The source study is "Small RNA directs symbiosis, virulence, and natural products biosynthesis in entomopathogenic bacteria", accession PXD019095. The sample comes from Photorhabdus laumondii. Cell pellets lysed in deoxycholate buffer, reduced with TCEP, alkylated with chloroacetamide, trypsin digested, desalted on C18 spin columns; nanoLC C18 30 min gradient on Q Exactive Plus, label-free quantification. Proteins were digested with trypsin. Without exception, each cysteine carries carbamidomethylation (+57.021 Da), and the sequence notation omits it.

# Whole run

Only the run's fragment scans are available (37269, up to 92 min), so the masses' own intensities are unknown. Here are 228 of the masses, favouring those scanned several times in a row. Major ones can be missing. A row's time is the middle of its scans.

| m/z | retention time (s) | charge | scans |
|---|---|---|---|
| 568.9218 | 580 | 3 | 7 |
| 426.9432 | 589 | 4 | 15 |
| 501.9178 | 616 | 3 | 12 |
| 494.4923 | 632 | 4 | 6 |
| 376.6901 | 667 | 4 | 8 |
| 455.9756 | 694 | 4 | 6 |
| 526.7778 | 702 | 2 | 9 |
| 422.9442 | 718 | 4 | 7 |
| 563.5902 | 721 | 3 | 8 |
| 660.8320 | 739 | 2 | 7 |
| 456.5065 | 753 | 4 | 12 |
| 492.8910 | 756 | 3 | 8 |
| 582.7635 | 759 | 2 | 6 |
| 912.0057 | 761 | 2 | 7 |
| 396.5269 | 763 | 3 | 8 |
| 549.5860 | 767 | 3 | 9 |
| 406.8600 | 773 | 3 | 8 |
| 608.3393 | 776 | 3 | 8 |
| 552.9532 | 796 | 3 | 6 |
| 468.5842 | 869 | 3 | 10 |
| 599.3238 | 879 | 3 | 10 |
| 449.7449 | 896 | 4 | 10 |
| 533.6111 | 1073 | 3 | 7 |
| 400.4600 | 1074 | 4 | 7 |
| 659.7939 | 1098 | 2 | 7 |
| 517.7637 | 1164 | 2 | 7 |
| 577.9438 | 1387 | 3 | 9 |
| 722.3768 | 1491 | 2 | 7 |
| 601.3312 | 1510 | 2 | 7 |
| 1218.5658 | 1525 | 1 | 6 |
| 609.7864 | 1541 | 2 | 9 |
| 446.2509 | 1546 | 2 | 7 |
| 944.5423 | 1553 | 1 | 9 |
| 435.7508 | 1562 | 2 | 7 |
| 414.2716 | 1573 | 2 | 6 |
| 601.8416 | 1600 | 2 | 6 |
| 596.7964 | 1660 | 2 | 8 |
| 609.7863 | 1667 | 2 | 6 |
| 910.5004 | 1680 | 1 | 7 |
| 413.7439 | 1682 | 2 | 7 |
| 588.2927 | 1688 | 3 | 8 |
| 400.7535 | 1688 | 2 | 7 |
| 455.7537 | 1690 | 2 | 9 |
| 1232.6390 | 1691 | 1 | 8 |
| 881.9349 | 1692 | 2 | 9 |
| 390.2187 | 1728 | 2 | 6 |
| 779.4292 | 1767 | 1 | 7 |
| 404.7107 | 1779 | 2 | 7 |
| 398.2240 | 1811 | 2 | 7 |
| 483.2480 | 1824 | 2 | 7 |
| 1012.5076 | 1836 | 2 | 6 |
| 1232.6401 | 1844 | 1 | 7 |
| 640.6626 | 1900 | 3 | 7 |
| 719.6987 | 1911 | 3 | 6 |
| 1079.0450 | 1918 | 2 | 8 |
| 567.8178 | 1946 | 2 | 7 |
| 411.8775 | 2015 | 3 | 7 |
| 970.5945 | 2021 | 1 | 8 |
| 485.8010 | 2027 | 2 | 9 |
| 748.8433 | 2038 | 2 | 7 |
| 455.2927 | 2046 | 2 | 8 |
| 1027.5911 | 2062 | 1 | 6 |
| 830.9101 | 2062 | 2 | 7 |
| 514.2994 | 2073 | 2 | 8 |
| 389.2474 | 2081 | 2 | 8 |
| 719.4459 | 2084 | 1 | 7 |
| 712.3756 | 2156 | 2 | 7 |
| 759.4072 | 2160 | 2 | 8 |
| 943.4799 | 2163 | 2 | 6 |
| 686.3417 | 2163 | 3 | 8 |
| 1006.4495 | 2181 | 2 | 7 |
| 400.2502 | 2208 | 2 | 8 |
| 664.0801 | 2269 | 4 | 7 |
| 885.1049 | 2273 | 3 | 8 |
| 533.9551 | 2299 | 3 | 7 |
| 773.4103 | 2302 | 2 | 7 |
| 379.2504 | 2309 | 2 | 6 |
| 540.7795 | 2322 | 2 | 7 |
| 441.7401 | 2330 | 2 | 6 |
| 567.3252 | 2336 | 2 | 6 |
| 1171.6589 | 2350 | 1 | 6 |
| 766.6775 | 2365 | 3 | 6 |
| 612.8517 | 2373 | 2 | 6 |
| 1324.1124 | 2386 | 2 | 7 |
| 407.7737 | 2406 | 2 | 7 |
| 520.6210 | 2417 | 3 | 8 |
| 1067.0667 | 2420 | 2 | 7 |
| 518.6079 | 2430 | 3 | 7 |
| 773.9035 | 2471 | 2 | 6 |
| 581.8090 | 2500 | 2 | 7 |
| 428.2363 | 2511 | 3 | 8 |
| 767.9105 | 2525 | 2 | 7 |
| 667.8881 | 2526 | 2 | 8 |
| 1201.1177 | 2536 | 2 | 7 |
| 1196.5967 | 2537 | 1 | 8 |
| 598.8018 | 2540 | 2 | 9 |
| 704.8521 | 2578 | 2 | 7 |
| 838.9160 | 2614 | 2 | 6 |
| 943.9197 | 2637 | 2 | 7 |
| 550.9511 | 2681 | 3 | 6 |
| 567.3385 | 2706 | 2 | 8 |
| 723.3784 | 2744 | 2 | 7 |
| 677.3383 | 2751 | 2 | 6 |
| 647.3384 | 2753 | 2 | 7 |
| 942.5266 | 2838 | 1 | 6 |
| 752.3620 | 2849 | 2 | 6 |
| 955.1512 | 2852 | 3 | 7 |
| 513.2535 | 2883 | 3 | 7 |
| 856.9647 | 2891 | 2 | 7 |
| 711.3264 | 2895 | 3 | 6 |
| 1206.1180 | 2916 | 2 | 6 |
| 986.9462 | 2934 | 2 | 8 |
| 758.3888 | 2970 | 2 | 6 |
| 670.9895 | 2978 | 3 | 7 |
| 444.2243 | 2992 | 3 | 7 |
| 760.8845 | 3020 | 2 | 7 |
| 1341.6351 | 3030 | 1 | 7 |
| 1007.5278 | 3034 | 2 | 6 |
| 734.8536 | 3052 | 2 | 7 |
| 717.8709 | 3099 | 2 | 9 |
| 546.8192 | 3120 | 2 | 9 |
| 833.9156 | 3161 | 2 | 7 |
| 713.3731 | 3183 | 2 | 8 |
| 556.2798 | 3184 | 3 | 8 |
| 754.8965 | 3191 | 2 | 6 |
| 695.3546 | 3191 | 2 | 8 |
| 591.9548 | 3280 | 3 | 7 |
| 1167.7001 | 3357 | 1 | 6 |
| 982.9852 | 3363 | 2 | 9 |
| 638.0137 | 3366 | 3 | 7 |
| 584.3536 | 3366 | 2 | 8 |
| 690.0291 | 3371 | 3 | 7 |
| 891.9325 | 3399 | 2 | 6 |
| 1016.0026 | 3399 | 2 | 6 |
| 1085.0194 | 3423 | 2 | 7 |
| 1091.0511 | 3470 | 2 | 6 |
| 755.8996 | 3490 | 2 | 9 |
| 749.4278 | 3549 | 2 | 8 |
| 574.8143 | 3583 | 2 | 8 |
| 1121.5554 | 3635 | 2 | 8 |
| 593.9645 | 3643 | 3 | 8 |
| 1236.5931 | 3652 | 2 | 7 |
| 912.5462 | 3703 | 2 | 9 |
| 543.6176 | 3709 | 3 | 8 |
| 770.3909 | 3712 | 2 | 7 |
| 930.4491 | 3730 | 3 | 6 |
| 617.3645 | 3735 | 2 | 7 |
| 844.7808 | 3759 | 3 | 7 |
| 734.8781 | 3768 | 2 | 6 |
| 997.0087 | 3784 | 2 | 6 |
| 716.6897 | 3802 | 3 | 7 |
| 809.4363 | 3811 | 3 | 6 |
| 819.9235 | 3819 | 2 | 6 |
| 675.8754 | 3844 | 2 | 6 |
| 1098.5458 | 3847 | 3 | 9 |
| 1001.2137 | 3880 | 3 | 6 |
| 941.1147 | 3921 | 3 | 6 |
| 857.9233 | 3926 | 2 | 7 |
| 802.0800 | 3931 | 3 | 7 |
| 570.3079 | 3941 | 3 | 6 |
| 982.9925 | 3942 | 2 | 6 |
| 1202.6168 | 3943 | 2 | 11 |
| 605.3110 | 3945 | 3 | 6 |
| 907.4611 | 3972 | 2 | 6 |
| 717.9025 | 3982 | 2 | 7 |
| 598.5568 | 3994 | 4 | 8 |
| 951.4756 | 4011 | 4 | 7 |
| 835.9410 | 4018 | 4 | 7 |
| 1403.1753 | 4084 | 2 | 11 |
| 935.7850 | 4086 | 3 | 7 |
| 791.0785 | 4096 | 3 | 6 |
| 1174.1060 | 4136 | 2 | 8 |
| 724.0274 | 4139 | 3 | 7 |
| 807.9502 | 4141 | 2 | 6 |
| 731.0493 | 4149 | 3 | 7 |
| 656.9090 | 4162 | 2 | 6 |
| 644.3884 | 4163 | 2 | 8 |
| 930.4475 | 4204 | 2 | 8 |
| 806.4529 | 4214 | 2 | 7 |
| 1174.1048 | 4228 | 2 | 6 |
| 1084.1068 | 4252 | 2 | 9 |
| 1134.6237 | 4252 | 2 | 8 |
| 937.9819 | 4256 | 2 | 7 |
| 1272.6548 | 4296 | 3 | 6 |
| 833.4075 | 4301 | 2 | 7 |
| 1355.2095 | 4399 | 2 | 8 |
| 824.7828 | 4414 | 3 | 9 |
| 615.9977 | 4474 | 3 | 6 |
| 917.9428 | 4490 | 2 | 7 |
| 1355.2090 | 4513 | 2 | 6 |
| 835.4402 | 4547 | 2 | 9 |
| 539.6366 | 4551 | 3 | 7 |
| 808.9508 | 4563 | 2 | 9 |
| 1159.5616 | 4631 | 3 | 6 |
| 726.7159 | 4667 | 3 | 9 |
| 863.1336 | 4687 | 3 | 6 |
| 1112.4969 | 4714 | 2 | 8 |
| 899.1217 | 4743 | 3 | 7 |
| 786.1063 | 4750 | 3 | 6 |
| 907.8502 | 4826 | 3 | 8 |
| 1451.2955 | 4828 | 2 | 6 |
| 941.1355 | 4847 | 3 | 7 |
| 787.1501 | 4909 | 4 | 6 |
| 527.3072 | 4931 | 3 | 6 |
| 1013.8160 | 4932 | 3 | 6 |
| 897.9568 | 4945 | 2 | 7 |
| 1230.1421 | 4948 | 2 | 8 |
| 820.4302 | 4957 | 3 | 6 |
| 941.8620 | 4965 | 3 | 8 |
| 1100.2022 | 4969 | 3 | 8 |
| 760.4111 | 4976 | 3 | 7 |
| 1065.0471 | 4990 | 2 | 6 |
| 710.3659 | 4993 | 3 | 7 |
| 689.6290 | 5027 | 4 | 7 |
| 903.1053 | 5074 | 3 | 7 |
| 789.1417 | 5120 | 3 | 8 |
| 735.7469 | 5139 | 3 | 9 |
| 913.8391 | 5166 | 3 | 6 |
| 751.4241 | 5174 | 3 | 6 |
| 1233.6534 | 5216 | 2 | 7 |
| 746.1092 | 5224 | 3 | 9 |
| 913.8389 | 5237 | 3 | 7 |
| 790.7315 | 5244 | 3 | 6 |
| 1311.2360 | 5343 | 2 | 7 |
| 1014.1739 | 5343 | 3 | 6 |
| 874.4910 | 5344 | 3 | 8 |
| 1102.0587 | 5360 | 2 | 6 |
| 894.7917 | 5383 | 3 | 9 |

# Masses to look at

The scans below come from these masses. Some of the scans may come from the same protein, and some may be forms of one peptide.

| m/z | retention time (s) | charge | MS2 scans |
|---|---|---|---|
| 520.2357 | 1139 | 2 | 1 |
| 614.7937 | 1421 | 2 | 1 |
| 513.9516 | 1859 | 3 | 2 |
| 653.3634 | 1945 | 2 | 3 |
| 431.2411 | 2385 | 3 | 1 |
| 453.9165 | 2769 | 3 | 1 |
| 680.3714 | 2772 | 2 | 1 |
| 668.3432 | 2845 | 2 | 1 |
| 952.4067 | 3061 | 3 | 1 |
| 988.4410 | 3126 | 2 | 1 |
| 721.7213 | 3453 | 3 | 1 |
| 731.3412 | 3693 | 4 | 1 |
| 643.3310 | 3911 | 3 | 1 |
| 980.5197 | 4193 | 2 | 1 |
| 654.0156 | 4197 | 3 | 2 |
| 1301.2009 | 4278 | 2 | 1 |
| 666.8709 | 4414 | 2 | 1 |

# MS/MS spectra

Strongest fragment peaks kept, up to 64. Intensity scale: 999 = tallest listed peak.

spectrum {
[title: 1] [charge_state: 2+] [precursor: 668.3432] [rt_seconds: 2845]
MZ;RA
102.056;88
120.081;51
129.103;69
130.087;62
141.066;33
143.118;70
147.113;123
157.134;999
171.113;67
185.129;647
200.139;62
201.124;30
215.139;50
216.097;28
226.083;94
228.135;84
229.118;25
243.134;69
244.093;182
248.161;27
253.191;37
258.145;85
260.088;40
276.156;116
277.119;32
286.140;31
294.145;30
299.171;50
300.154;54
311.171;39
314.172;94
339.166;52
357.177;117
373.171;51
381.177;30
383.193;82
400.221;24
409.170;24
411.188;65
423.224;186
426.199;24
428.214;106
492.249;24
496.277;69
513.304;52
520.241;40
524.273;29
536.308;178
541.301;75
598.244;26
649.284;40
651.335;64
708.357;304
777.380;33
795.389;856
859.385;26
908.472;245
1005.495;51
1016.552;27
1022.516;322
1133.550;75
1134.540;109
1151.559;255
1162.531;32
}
Assignment: ALENLSGDLFEK
ID confidence: very strong, 99%
From: Aminopeptidase N (pepN, A0A6L9JHA6)
Matched peaks:
102.056,imm(E)
120.081,imm(F)
129.103,y1-18
130.087,y1-17
147.113,y1
157.134,a2
185.129,b2
200.139,int NL-28
201.124,int LS
215.139,int LE-28
216.097,int EN-28
226.083,int EN-18
228.135,int NL
229.118,int DL
243.134,int LE
244.093,int EN
258.145,y2-18
260.088,int SGD
276.156,y2
277.119,int FE
286.140,int GDL
314.172,b3
339.166,int LEN-18
357.177,int LEN
373.171,int LSGD
400.221,a4
411.188,b4-17
423.224,y3
428.214,b4
513.304,a5
524.273,b5-17
536.308,y4
541.301,b5
651.335,y5
708.357,y6
777.380,y7-18
795.389,y7
908.472,y8
1005.495,y9-17
1022.516,y9
1133.550,y10-18
1134.540,y10-17
1151.559,y10

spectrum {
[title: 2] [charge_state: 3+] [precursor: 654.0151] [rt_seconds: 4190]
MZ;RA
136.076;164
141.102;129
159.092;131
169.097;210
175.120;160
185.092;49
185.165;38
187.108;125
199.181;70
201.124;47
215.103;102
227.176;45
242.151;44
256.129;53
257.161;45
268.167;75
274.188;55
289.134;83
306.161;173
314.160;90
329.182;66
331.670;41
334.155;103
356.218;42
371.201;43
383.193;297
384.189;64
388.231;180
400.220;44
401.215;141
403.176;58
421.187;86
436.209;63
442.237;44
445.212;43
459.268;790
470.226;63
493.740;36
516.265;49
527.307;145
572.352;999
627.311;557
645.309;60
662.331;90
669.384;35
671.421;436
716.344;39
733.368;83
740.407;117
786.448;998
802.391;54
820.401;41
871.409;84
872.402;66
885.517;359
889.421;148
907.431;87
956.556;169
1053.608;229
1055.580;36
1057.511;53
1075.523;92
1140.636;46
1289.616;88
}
Assignment: WFSLQASSPAVDVLANVR
ID confidence: very strong, 99%
From: Aminopeptidase N (pepN, A0A6L9JHA6)
Matched peaks:
141.102,int PA-28
159.092,imm(W)
169.097,int PA
175.120,y1
185.092,int SP
187.108,int VD-28
201.124,int SL
215.103,int VD
242.151,int LQ
256.129,int SPA
257.161,y2-17
268.167,int PAV
274.188,y2
306.161,a2
329.182,int SLQ
334.155,b2
371.201,y3-17
383.193,int PAVD
384.189,int PAVD isotope
388.231,y3
400.220,int SLQA
403.176,b3-18
421.187,b3
442.237,y4-17
459.268,y4
516.265,b4-18
527.307,y10^2
572.352,y5
645.309,b5-17
662.331,b5
671.421,y6
716.344,b6-17
733.368,b6
786.448,y7
802.391,b7-18
820.401,b7
885.517,y8
889.421,b8-18
907.431,b8
956.556,y9
1053.608,y10
1057.511,b10-18
1075.523,b10
1140.636,y11
1289.616,b12

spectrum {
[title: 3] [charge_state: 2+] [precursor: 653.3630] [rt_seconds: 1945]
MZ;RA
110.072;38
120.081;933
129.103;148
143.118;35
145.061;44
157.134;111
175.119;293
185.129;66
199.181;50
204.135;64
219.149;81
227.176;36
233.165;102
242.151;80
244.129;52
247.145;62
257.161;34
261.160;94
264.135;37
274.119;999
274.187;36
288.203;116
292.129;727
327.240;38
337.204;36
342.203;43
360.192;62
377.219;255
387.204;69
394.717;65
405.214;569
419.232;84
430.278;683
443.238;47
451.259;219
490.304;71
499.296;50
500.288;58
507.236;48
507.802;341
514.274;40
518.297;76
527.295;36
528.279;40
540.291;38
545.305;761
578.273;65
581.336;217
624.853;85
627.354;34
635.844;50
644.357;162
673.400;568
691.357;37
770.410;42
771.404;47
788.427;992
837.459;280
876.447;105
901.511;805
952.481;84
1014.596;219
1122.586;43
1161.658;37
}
Assignment: no reliable match

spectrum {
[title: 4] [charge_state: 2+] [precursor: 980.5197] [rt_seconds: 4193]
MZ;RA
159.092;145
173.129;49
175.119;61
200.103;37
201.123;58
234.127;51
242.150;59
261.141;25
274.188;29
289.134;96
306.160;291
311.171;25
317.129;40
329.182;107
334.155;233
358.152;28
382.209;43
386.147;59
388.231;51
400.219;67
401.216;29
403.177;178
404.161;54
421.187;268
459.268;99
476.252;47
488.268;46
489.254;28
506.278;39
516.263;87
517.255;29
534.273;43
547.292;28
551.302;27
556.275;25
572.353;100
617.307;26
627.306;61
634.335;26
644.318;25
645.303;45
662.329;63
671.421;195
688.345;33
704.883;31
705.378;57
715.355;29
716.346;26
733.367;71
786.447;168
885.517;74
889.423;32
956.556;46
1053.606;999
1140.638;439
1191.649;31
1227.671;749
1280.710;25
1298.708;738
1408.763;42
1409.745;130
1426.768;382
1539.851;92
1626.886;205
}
The same neutral mass as scan 2, at another charge and at about the same time. Recurring here: that scan's y4, y5, y6, y7, y8, y9, y10 and y11.
Assignment: WFSLQASSPAVDVLANVR
ID confidence: very strong, 99%
From: Aminopeptidase N (pepN, A0A6L9JHA6)
Matched peaks:
159.092,imm(W)
173.129,int SL-28
175.119,y1
200.103,int QA
201.123,int SL
242.150,int LQ
274.188,y2
306.160,a2
311.171,int SLQ-18
329.182,int SLQ
334.155,b2
388.231,y3
400.219,int SLQA
401.216,int SLQA isotope
403.177,b3-18
421.187,b3
459.268,y4
476.252,int FSLQ
506.278,a4
516.263,b4-18
534.273,b4
572.353,y5
634.335,a5
644.318,b5-18
645.303,b5-17
662.329,b5
671.421,y6
704.883,y14-18^2
705.378,y14-17^2
715.355,b6-18
716.346,b6-17
733.367,b6
786.447,y7
885.517,y8
889.423,b8-18
956.556,y9
1053.606,y10
1140.638,y11
1227.671,y12
1298.708,y13
1408.763,y14-18
1409.745,y14-17
1426.768,y14
1539.851,y15
1626.886,y16

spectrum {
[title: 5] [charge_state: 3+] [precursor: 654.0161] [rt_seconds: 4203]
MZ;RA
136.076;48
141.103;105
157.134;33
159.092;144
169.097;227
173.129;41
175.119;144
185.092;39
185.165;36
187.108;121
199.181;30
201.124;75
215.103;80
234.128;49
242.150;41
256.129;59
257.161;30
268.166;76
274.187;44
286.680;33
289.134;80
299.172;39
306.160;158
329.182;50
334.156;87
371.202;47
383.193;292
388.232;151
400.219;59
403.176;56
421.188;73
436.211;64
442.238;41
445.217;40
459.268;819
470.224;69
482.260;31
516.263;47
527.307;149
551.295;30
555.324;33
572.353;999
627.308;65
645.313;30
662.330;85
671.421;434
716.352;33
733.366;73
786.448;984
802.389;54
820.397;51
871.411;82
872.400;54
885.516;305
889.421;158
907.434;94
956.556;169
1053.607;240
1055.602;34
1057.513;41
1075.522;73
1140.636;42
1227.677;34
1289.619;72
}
Same neutral mass as scan 4, at another charge and at about the same time. Recurring here: that scan's y5, y6, y7, y8, y9, y10, y11 and y12.
Assignment: WFSLQASSPAVDVLANVR
ID confidence: very strong, 99%
From: Aminopeptidase N (pepN, A0A6L9JHA6)
Matched peaks:
141.103,int PA-28
159.092,imm(W)
169.097,int PA
173.129,int SL-28
175.119,y1
185.092,int SP
187.108,int VD-28
201.124,int SL
215.103,int VD
242.150,int LQ
256.129,int SPA
257.161,y2-17
268.166,int PAV
274.187,y2
286.680,y5^2
299.172,int LAN
306.160,a2
329.182,int SLQ
334.156,b2
371.202,y3-17
383.193,int PAVD
388.232,y3
400.219,int SLQA
403.176,b3-18
421.188,b3
442.238,y4-17
459.268,y4
482.260,int PAVDV
516.263,b4-18
527.307,y10^2
555.324,y5-17
572.353,y5
662.330,b5
671.421,y6
733.366,b6
786.448,y7
802.389,b7-18
820.397,b7
885.516,y8
889.421,b8-18
907.434,b8
956.556,y9
1053.607,y10
1057.513,b10-18
1075.522,b10
1140.636,y11
1227.677,y12
1289.619,b12

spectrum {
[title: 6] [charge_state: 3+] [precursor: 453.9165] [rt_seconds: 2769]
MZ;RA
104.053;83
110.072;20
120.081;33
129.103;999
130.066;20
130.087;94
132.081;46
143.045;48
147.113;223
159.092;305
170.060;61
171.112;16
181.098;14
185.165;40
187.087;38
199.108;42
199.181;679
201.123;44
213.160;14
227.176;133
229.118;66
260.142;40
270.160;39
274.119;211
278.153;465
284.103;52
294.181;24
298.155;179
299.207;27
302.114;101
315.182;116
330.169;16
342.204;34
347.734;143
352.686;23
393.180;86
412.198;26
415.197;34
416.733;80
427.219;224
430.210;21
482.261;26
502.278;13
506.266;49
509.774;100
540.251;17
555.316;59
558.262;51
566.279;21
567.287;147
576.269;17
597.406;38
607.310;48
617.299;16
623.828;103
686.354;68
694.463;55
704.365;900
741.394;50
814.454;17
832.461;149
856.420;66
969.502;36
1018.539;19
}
Assignment: LLDWKPTIDMK
ID confidence: very strong, 99%
From: Bifunctional polymyxin resistance protein ArnA (arnA, Q7N3Q7)
Matched peaks:
104.053,imm(M)
129.103,y1-18
130.087,y1-17
147.113,y1
159.092,imm(W)
171.112,int PT-28
181.098,int PT-18
199.108,int PT
199.181,a2
201.123,int LD-28
227.176,b2
229.118,int LD
260.142,y2-18
274.119,int DW-28
278.153,y2
302.114,int DW
315.182,int WK
330.169,int TID
342.204,b3
352.686,y6^2
393.180,y3
415.197,int LDW
416.733,y7^2
427.219,int PTID
430.210,int DWK
506.266,y4
509.774,y8^2
558.262,int PTIDM
567.287,y9^2
607.310,y5
623.828,y10^2
686.354,y6-18
704.365,y6
814.454,y7-18
832.461,y7
1018.539,y8

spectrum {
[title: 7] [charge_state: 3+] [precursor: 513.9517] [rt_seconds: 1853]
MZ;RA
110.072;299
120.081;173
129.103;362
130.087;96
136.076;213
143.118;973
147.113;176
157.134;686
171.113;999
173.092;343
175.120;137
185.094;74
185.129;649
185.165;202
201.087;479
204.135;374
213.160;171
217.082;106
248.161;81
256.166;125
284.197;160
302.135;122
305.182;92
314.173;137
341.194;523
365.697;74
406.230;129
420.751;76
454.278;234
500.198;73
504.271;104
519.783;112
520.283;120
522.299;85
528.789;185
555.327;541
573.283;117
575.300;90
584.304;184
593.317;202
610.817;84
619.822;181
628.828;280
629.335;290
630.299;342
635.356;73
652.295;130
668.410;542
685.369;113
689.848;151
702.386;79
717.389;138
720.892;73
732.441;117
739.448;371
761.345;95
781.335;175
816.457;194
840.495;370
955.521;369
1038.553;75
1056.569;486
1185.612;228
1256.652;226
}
Assignment: VAIAETDTALTLHGK
ID confidence: very strong, 99%
From: Bifunctional polymyxin resistance protein ArnA (arnA, Q7N3Q7)
Matched peaks:
110.072,imm(H)
129.103,y1-18
130.087,y1-17
143.118,a2
147.113,y1
157.134,int AI-28
171.113,b2
173.092,int TA
185.129,int AI
201.087,int AE
204.135,y2
217.082,int TD
256.166,int AIA
284.197,b3
302.135,int AET
314.173,int IAE
341.194,y3
420.751,y8^2
454.278,y4
519.783,y10-18^2
520.283,y10-18^2 isotope
528.789,y10^2
555.327,y5
584.304,y11-18^2
619.822,y12-18^2
628.828,y12^2
629.335,y12^2 isotope
668.410,y6
685.369,y13^2
720.892,y14^2
739.448,y7
840.495,y8
955.521,y9
1038.553,y10-18
1056.569,y10
1185.612,y11
1256.652,y12

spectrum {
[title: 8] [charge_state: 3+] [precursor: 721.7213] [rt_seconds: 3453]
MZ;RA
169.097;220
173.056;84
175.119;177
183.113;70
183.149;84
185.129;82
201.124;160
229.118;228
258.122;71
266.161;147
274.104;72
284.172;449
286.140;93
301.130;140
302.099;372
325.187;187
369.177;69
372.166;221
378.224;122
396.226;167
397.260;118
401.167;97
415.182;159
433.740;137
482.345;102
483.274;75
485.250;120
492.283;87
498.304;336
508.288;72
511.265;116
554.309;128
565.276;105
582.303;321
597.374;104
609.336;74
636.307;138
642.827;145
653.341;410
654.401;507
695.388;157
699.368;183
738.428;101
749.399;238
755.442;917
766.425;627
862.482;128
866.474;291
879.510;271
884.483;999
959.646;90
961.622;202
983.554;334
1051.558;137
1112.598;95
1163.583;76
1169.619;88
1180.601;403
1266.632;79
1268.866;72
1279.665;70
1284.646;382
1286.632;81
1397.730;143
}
Assignment: APINWAILN(deam)GEVETGVTLHK
ID confidence: very strong, 99%
From: Bifunctional polymyxin resistance protein ArnA (arnA, Q7N3Q7)
Matched peaks:
169.097,b2
173.056,int N(deam)G
183.113,int VT-18
185.129,int AI
201.124,int VT
229.118,int LN(deam)
258.122,int WA
266.161,y2-18
284.172,y2
286.140,int LN(deam)G
301.130,int NW
302.099,int N(deam)GE
325.187,int PIN
372.166,int NWA
378.224,y7^2
396.226,b4
397.260,y3
401.167,int N(deam)GEV
415.182,int LN(deam)GE
433.740,y8-18^2
483.274,y9-18^2
485.250,int INWA
492.283,y9^2
498.304,y4
511.265,int PINW
554.309,a5
565.276,b5-17
582.303,b5
597.374,y5
642.827,y12^2
653.341,b6
695.388,int PINWAI
699.368,y13^2
738.428,a7
749.399,b7-17
755.442,y7
766.425,b7
862.482,b8-17
866.474,y8-18
879.510,b8
884.483,y8
983.554,y9
1051.558,b10
1112.598,y10
1163.583,b11-17
1169.619,y11
1180.601,b11
1266.632,y12-18
1279.665,b12
1284.646,y12
1397.730,y13

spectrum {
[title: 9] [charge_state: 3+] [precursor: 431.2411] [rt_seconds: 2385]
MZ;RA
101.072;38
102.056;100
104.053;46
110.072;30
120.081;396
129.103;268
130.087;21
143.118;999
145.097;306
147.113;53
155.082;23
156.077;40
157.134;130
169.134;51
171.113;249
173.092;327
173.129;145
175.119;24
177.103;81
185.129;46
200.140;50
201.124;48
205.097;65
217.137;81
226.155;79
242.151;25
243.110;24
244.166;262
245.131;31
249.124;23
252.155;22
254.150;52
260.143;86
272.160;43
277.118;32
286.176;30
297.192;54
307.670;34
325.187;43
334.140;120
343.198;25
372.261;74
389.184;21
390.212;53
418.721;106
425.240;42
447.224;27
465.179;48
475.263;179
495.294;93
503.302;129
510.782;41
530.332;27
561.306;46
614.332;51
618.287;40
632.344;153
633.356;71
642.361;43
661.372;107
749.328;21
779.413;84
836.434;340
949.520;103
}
Assignment: GLTALGFEMKPK
ID confidence: very strong, 99%
From: Photorhabdus luminescens subsp. laumondii TTO1 complete genome segment 10/17 (plu2950, Q7N2X3)
Matched peaks:
102.056,imm(E)
104.053,imm(M)
120.081,imm(F)
129.103,y1-18
130.087,y1-17
143.118,a2
145.097,int TA-28
147.113,y1
155.082,int TA-18
157.134,int AL-28
171.113,b2
173.092,int TA
177.103,int GF-28
185.129,int AL
205.097,int GF
226.155,y2-18
242.151,int ALG
244.166,y2
249.124,int FE-28
252.155,y4^2
254.150,b3-18
260.143,int MK
272.160,b3
277.118,int FE
286.176,int LTA
307.670,y5-18^2
325.187,b4-18
334.140,int GFE
343.198,b4
372.261,y3
389.184,int EMK
390.212,y6^2
418.721,y7^2
425.240,precursor-18^3
447.224,int LGFE
465.179,int GFEM
475.263,y8^2
495.294,b6-18
503.302,y4
510.782,y9^2
561.306,y10^2
614.332,y5-18
632.344,y5
633.356,y5 isotope
642.361,b7-18
779.413,y6
836.434,y7
949.520,y8

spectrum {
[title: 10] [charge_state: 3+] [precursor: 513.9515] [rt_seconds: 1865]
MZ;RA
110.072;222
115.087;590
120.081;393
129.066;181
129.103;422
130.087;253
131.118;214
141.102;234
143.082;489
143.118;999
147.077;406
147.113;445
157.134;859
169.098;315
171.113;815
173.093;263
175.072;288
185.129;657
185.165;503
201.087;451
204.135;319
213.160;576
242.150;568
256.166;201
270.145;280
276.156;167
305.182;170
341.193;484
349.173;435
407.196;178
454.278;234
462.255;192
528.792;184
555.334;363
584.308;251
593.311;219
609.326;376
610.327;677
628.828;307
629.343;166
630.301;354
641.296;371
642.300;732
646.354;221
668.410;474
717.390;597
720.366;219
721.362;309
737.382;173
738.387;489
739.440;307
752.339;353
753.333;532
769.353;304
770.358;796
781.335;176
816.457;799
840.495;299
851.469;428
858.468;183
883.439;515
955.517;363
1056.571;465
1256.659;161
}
The same precursor as scan 7 and at about the same time. The peaks in common include scan 7's y4, y6, y8, y9, y10, y10^2, y12 and y12^2.
Assignment: VAIAETDTALTLHGK
ID confidence: very strong, 99%
From: Bifunctional polymyxin resistance protein ArnA (arnA, Q7N3Q7)
Matched peaks:
110.072,imm(H)
129.103,y1-18
130.087,y1-17
143.118,a2
147.113,y1
171.113,b2
204.135,y2
341.193,y3
454.278,y4
528.792,y10^2
584.308,y11-18^2
593.311,y11^2
628.828,y12^2
668.410,y6
840.495,y8
955.517,y9
1056.571,y10
1256.659,y12
Probably co-isolated: AAIQSFMEK, charge 2, m/z 512.76; its peaks: b2 143.082, b3 256.166, y2 276.156, y3 407.196, y5 641.296, y6 769.353

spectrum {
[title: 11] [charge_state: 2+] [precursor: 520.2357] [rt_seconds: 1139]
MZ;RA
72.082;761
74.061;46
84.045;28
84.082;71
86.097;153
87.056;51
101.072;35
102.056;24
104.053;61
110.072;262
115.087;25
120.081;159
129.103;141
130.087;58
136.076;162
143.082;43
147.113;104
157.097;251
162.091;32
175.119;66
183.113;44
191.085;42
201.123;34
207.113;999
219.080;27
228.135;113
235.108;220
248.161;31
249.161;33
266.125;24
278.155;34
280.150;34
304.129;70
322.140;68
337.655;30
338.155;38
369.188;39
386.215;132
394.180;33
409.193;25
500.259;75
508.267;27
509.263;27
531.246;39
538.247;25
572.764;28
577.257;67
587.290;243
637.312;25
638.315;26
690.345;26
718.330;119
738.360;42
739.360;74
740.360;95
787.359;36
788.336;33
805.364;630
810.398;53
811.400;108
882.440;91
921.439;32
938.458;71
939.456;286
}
Assignment: SFSMSNPNR
ID confidence: very strong, 99%
From: Aminopeptidase N (pepN, A0A6L9JHA6)
Matched peaks:
87.056,imm(N)
104.053,imm(M)
120.081,imm(F)
175.119,y1
191.085,int SM-28
207.113,a2
219.080,int SM
235.108,b2
304.129,b3-18
322.140,b3
369.188,y3-17
386.215,y3
394.180,y7-18^2
500.259,y4
587.290,y5
718.330,y6
787.359,y7-18
788.336,y7-17
805.364,y7

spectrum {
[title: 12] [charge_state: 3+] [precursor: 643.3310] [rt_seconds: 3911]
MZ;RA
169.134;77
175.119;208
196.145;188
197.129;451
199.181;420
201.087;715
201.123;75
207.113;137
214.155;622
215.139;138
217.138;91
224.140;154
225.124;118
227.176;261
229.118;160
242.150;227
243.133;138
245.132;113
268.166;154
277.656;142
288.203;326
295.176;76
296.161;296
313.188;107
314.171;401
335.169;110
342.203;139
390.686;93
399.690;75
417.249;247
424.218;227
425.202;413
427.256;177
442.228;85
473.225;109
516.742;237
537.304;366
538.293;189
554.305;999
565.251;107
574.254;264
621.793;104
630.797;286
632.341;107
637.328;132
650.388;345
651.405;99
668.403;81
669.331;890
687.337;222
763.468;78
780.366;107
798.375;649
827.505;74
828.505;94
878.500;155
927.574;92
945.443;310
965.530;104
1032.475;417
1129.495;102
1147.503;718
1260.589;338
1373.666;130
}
Assignment: QLAEILLDSFEDHELR
ID confidence: very strong, 99%
From: Bifunctional polymyxin resistance protein ArnA (arnA, Q7N3Q7)
Matched peaks:
175.119,y1
199.181,int IL-28
201.087,int AE
201.123,int LD-28
214.155,a2
215.139,int EI-28
224.140,b2-18
225.124,b2-17
227.176,int IL
229.118,int LD
242.150,b2
243.133,int EI
277.656,y4^2
288.203,y2
295.176,b3-18
296.161,b3-17
313.188,b3
314.171,int LAE
335.169,y5^2
342.203,int LLD
390.686,y6-18^2
399.690,y6^2
417.249,y3
424.218,b4-18
425.202,b4-17
427.256,int LAEI
442.228,b4
473.225,y7^2
516.742,y8^2
537.304,b5-18
538.293,b5-17
554.305,y4
565.251,y9-18^2
574.254,y9^2
621.793,y10-18^2
630.797,y10^2
637.328,precursor-18^3
650.388,b6-18
668.403,b6
669.331,y5
687.337,y11^2
763.468,b7-18
780.366,y6-18
798.375,y6
878.500,b8-18
945.443,y7
965.530,b9-18
1032.475,y8
1129.495,y9-18
1147.503,y9
1260.589,y10
1373.666,y11

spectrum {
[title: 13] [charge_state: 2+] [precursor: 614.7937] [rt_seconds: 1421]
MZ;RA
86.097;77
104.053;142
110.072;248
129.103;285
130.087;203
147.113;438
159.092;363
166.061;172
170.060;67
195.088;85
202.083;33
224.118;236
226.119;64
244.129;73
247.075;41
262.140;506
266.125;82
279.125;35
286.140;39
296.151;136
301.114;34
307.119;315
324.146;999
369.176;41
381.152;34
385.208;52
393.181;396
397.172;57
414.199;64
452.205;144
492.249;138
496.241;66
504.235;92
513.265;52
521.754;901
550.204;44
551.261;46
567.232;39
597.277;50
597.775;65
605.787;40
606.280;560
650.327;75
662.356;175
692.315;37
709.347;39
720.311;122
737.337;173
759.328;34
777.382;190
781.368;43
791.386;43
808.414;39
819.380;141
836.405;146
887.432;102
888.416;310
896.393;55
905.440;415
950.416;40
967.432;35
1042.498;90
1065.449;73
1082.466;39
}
Assignment: WHQDGLVMDK
ID confidence: very strong, 99%
From: Aminopeptidase N (pepN, A0A6L9JHA6)
Matched peaks:
86.097,imm(L/I)
104.053,imm(M)
110.072,imm(H)
129.103,y1-18
130.087,y1-17
147.113,y1
159.092,imm(W)
244.129,y2-18
247.075,int MD
262.140,y2
266.125,int HQ
286.140,int DGL
296.151,a2
301.114,int QDG
324.146,b2
369.176,b6^2
381.152,int HQD
385.208,int DGLV
393.181,y3
414.199,int QDGL
452.205,b3
492.249,y4
521.754,y9^2
550.204,b4-17
567.232,b4
605.787,precursor-18^2
606.280,precursor-17^2
662.356,y6
709.347,a6
720.311,b6-17
737.337,b6
777.382,y7
808.414,a7
819.380,b7-17
836.405,b7
887.432,y8-18
888.416,y8-17
905.440,y8
950.416,b8-17
1042.498,y9
1065.449,b9-17
1082.466,b9

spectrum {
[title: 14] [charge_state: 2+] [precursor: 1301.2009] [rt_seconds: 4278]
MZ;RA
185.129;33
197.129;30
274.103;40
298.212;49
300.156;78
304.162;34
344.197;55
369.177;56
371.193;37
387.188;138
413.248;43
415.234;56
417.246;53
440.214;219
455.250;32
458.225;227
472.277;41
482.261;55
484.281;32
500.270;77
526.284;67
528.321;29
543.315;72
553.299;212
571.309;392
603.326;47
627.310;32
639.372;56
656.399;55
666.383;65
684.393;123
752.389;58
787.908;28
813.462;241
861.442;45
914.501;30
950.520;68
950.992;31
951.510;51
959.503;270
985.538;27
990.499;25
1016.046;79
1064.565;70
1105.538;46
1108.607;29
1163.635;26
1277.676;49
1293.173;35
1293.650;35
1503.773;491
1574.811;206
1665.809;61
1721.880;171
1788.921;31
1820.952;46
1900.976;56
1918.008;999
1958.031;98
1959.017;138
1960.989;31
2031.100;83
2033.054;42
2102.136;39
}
Assignment: LSADLALPVFAPENVNHPLWIER
ID confidence: very strong, 99%
From: Bifunctional polymyxin resistance protein ArnA (arnA, Q7N3Q7)
Matched peaks:
185.129,int LA
197.129,int PV
274.103,int SAD
298.212,int LAL
300.156,int ADL
304.162,y2
344.197,int PVF
369.177,b4-18
371.193,int ADLA
387.188,b4
415.234,int PVFA
417.246,y3
440.214,int PENV
472.277,a5
482.261,b5-18
500.270,b5
543.315,a6
553.299,b6-18
571.309,b6
603.326,y4
656.399,a7
666.383,b7-18
684.393,b7
752.389,y12^2
787.908,y13^2
813.462,y6
861.442,y14^2
950.520,y7
950.992,y16-17^2
951.510,y7 isotope
959.503,y16^2
1016.046,y17^2
1064.565,y8
1163.635,y9
1277.676,y10
1503.773,y12
1574.811,y13
1721.880,y14
1788.921,b17
1820.952,y15
1900.976,y16-17
1918.008,y16
2031.100,y17
2102.136,y18

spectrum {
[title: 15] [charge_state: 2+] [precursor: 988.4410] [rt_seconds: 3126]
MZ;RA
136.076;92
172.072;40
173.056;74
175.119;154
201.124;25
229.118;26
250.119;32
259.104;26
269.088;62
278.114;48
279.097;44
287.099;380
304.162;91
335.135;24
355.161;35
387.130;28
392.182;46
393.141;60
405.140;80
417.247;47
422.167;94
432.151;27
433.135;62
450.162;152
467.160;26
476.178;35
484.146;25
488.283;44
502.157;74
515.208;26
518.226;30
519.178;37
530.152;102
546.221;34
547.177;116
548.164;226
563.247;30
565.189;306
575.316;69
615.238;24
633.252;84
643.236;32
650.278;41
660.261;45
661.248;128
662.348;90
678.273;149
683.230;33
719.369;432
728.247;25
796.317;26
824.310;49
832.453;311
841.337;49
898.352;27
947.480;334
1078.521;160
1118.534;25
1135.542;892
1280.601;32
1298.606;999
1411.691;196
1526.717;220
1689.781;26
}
Assignment: DGNYDIYGMDIGSSAIER
ID confidence: very strong, 99%
From: Bifunctional polymyxin resistance protein ArnA (arnA, Q7N3Q7)
Matched peaks:
136.076,imm(Y)
172.072,int GN
173.056,b2
175.119,y1
201.124,int DI-28
229.118,int DI
250.119,int NY-28
259.104,a3
269.088,b3-18
278.114,int NY
279.097,int YD
287.099,b3
304.162,y2
335.135,int GNY
392.182,int YDI
393.141,int NYD
417.247,y3
422.167,a4
432.151,b4-18
433.135,b4-17
450.162,b4
467.160,int YGMD
488.283,y4
547.177,b5-18
548.164,b5-17
565.189,b5
575.316,y5
650.278,a6
660.261,b6-18
661.248,b6-17
662.348,y6
678.273,b6
719.369,y7
824.310,b7-17
832.453,y8
841.337,b7
898.352,b8
947.480,y9
1078.521,y10
1135.542,y11
1280.601,y12-18
1298.606,y12
1411.691,y13
1526.717,y14
1689.781,y15

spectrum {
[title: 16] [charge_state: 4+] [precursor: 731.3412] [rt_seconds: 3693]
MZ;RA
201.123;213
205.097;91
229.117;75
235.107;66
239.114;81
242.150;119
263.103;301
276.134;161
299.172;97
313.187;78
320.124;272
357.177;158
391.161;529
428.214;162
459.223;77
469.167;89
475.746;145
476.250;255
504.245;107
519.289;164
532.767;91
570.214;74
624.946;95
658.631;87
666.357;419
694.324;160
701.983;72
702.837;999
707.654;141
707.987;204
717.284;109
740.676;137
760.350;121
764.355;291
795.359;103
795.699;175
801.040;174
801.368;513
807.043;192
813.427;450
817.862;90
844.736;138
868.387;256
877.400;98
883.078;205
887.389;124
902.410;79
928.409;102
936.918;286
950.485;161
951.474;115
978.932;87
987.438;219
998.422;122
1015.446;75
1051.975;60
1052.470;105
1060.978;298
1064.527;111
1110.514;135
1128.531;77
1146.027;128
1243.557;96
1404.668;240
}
Assignment: AGFDIQAVFTHTDDPNENHFFSSVAR
ID confidence: very strong, 99%
From: Bifunctional polymyxin resistance protein ArnA (arnA, Q7N3Q7)
Matched peaks:
201.123,int DI-28
205.097,int GF
229.117,int DI
235.107,int FS
239.114,int TH
242.150,int IQ
263.103,int FD
276.134,b3
299.172,int QAV
313.187,int IQA
320.124,int GFD
357.177,int DIQ
391.161,b4
428.214,int DIQA
469.167,int HTDD
475.746,y8^2
476.250,a5
504.245,b5
519.289,y5
532.767,y9^2
624.946,y16^3
658.631,y17^3
666.357,y6
694.324,y12-17^2
702.837,y12^2
707.654,y18^3
707.987,y18^3 isotope
740.676,y19^3
760.350,y13^2
764.355,y20^3
807.043,y21^3
813.427,y7
817.862,y14^2
844.736,y22^3
868.387,y15^2
883.078,y23^3
928.409,y16-17^2
936.918,y16^2
950.485,y8
951.474,y8 isotope
978.932,y17-17^2
987.438,y17^2
1051.975,y18-18^2
1052.470,y18-17^2
1060.978,y18^2
1064.527,y9
1110.514,y19^2
1146.027,y20^2
1404.668,y12

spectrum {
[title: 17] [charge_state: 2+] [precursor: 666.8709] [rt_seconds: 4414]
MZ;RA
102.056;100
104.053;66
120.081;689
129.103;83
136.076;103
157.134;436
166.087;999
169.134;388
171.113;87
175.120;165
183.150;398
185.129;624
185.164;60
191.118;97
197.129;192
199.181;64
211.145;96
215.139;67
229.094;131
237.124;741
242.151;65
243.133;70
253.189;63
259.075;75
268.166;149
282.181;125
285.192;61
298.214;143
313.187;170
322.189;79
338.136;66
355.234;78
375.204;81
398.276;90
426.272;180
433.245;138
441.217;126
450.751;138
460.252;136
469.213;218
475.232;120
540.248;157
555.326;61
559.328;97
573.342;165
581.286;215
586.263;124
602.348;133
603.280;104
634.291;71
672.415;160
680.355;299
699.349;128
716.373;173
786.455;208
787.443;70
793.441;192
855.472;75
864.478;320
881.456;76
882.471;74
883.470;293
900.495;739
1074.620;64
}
Assignment: ALIGAFVNNPVAF
ID confidence: very strong, 99%
From: Aminopeptidase N (pepN, A0A6L9JHA6)
Matched peaks:
120.081,imm(F)
157.134,a2
166.087,y1
169.134,int PV-28
171.113,int IG
185.129,b2
197.129,int PV
229.094,int NN
237.124,y2
242.151,int IGA
268.166,int PVA
298.214,b3
355.234,b4
375.204,int GAFV
398.276,a5
426.272,b5
433.245,y4
475.232,int FVNN
555.326,b6-18
573.342,b6
672.415,b7
786.455,b8
883.470,b9-17
900.495,b9

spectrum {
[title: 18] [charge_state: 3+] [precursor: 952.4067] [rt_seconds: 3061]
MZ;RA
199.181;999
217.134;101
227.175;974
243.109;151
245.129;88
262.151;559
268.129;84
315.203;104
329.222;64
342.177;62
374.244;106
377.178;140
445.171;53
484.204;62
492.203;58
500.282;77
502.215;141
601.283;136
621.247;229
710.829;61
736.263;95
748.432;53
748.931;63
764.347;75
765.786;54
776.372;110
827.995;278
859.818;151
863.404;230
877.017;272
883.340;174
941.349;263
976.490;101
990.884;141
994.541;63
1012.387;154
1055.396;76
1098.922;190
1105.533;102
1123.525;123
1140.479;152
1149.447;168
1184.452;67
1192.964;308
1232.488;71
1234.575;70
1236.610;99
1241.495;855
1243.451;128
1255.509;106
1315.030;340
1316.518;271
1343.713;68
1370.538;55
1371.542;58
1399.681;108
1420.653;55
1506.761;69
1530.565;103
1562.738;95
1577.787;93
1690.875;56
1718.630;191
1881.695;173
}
Assignment: IIFPSTSEVYGMCDDKEFDEDDSR
ID confidence: very strong, 99%
From: Bifunctional polymyxin resistance protein ArnA (arnA, Q7N3Q7)
Matched peaks:
199.181,a2
217.134,int FP-28
227.175,b2
245.129,int FP
262.151,y2
374.244,b3
377.178,y3
492.203,y4
502.215,int PSTSE
601.283,int PSTSEV
621.247,y5
765.786,y12^2
827.995,y21^3
859.818,y14^2
877.017,y22^3
883.340,y7
941.349,y15^2
990.884,y16^2
1012.387,y8
1055.396,y17^2
1098.922,y18^2
1140.479,y9
1149.447,y19^2
1184.452,y20-17^2
1192.964,y20^2
1232.488,y21-18^2
1241.495,y21^2
1255.509,y10
1315.030,y22^2
1370.538,y11
1371.542,y11 isotope
1530.565,y12
1718.630,y14
1881.695,y15

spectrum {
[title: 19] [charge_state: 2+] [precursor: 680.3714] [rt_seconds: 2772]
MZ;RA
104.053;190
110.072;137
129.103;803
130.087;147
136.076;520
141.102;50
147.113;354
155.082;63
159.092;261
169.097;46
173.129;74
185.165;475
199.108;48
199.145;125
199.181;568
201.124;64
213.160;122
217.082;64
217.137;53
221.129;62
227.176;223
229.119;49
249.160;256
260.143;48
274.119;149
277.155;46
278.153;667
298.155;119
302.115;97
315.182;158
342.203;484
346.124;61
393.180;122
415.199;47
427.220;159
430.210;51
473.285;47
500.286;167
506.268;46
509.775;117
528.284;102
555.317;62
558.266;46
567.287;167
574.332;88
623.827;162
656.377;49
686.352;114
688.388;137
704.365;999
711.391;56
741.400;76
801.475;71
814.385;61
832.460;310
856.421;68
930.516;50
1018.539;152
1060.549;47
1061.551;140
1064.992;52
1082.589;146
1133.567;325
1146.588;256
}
Same neutral mass as scan 6, in a different charge state and at about the same time. Recurring here: scan 6's y3, y4, y6, y7, y8, y8^2, y9^2 and y10^2.
Assignment: LLDWKPTIDMK
ID confidence: very strong, 99%
From: Bifunctional polymyxin resistance protein ArnA (arnA, Q7N3Q7)
Matched peaks:
104.053,imm(M)
129.103,y1-18
130.087,y1-17
147.113,y1
159.092,imm(W)
199.108,int PT
199.181,a2
201.124,int LD-28
227.176,b2
229.119,int LD
260.143,y2-18
274.119,int DW-28
278.153,y2
302.115,int DW
315.182,int WK
342.203,b3
393.180,y3
415.199,int LDW
427.220,int PTID
430.210,int DWK
500.286,a4
506.268,y4
509.775,y8^2
528.284,b4
558.266,int PTIDM
567.287,y9^2
623.827,y10^2
656.377,b5
686.352,y6-18
704.365,y6
832.460,y7
1018.539,y8
1082.589,b9
1133.567,y9

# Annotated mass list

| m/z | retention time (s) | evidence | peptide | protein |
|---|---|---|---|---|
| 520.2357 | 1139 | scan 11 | SFSMSNPNR | pepN |
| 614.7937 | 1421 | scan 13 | WHQDGLVMDK | pepN |
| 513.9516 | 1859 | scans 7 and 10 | VAIAETDTALTLHGK | arnA |
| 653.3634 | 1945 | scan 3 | unknown | - |
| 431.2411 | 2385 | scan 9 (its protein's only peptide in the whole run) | GLTALGFEMKPK | Photorhabdus luminescens subsp. laumondii TTO1 complete genome segment 10/17 (Q7N2X3) (rests on one peptide) |
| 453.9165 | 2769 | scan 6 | LLDWKPTIDMK | arnA |
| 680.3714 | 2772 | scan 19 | LLDWKPTIDMK | arnA |
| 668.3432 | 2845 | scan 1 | ALENLSGDLFEK | pepN |
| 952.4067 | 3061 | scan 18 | IIFPSTSEVYGMCDDKEFDEDDSR | arnA |
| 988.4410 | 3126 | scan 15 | DGNYDIYGMDIGSSAIER | arnA |
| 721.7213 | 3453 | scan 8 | APINWAILN(deam)GEVETGVTLHK | arnA |
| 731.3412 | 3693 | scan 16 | AGFDIQAVFTHTDDPNENHFFSSVAR | arnA |
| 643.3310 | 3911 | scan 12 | QLAEILLDSFEDHELR | arnA |
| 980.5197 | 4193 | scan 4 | WFSLQASSPAVDVLANVR | pepN |
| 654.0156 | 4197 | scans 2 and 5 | WFSLQASSPAVDVLANVR | pepN |
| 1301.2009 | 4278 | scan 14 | LSADLALPVFAPENVNHPLWIER | arnA |
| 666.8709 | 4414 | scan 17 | ALIGAFVNNPVAF | pepN |

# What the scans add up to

- Scans 1, 2, 4, 5, 11, 13 and 17: 5 peptides of Aminopeptidase N (pepN, A0A6L9JHA6). These scans cover residues 739-766, 773-781, 784-796 and 852-863 of its 870 residues.
- Scans 6, 7, 8, 10, 12, 14, 15, 16, 18 and 19: 8 peptides of Bifunctional polymyxin resistance protein ArnA (arnA, Q7N3Q7). These scans cover residues 22-70, 115-134, 150-164, 338-355, 427-450, 576-591 and 629-639 of its 660 residues.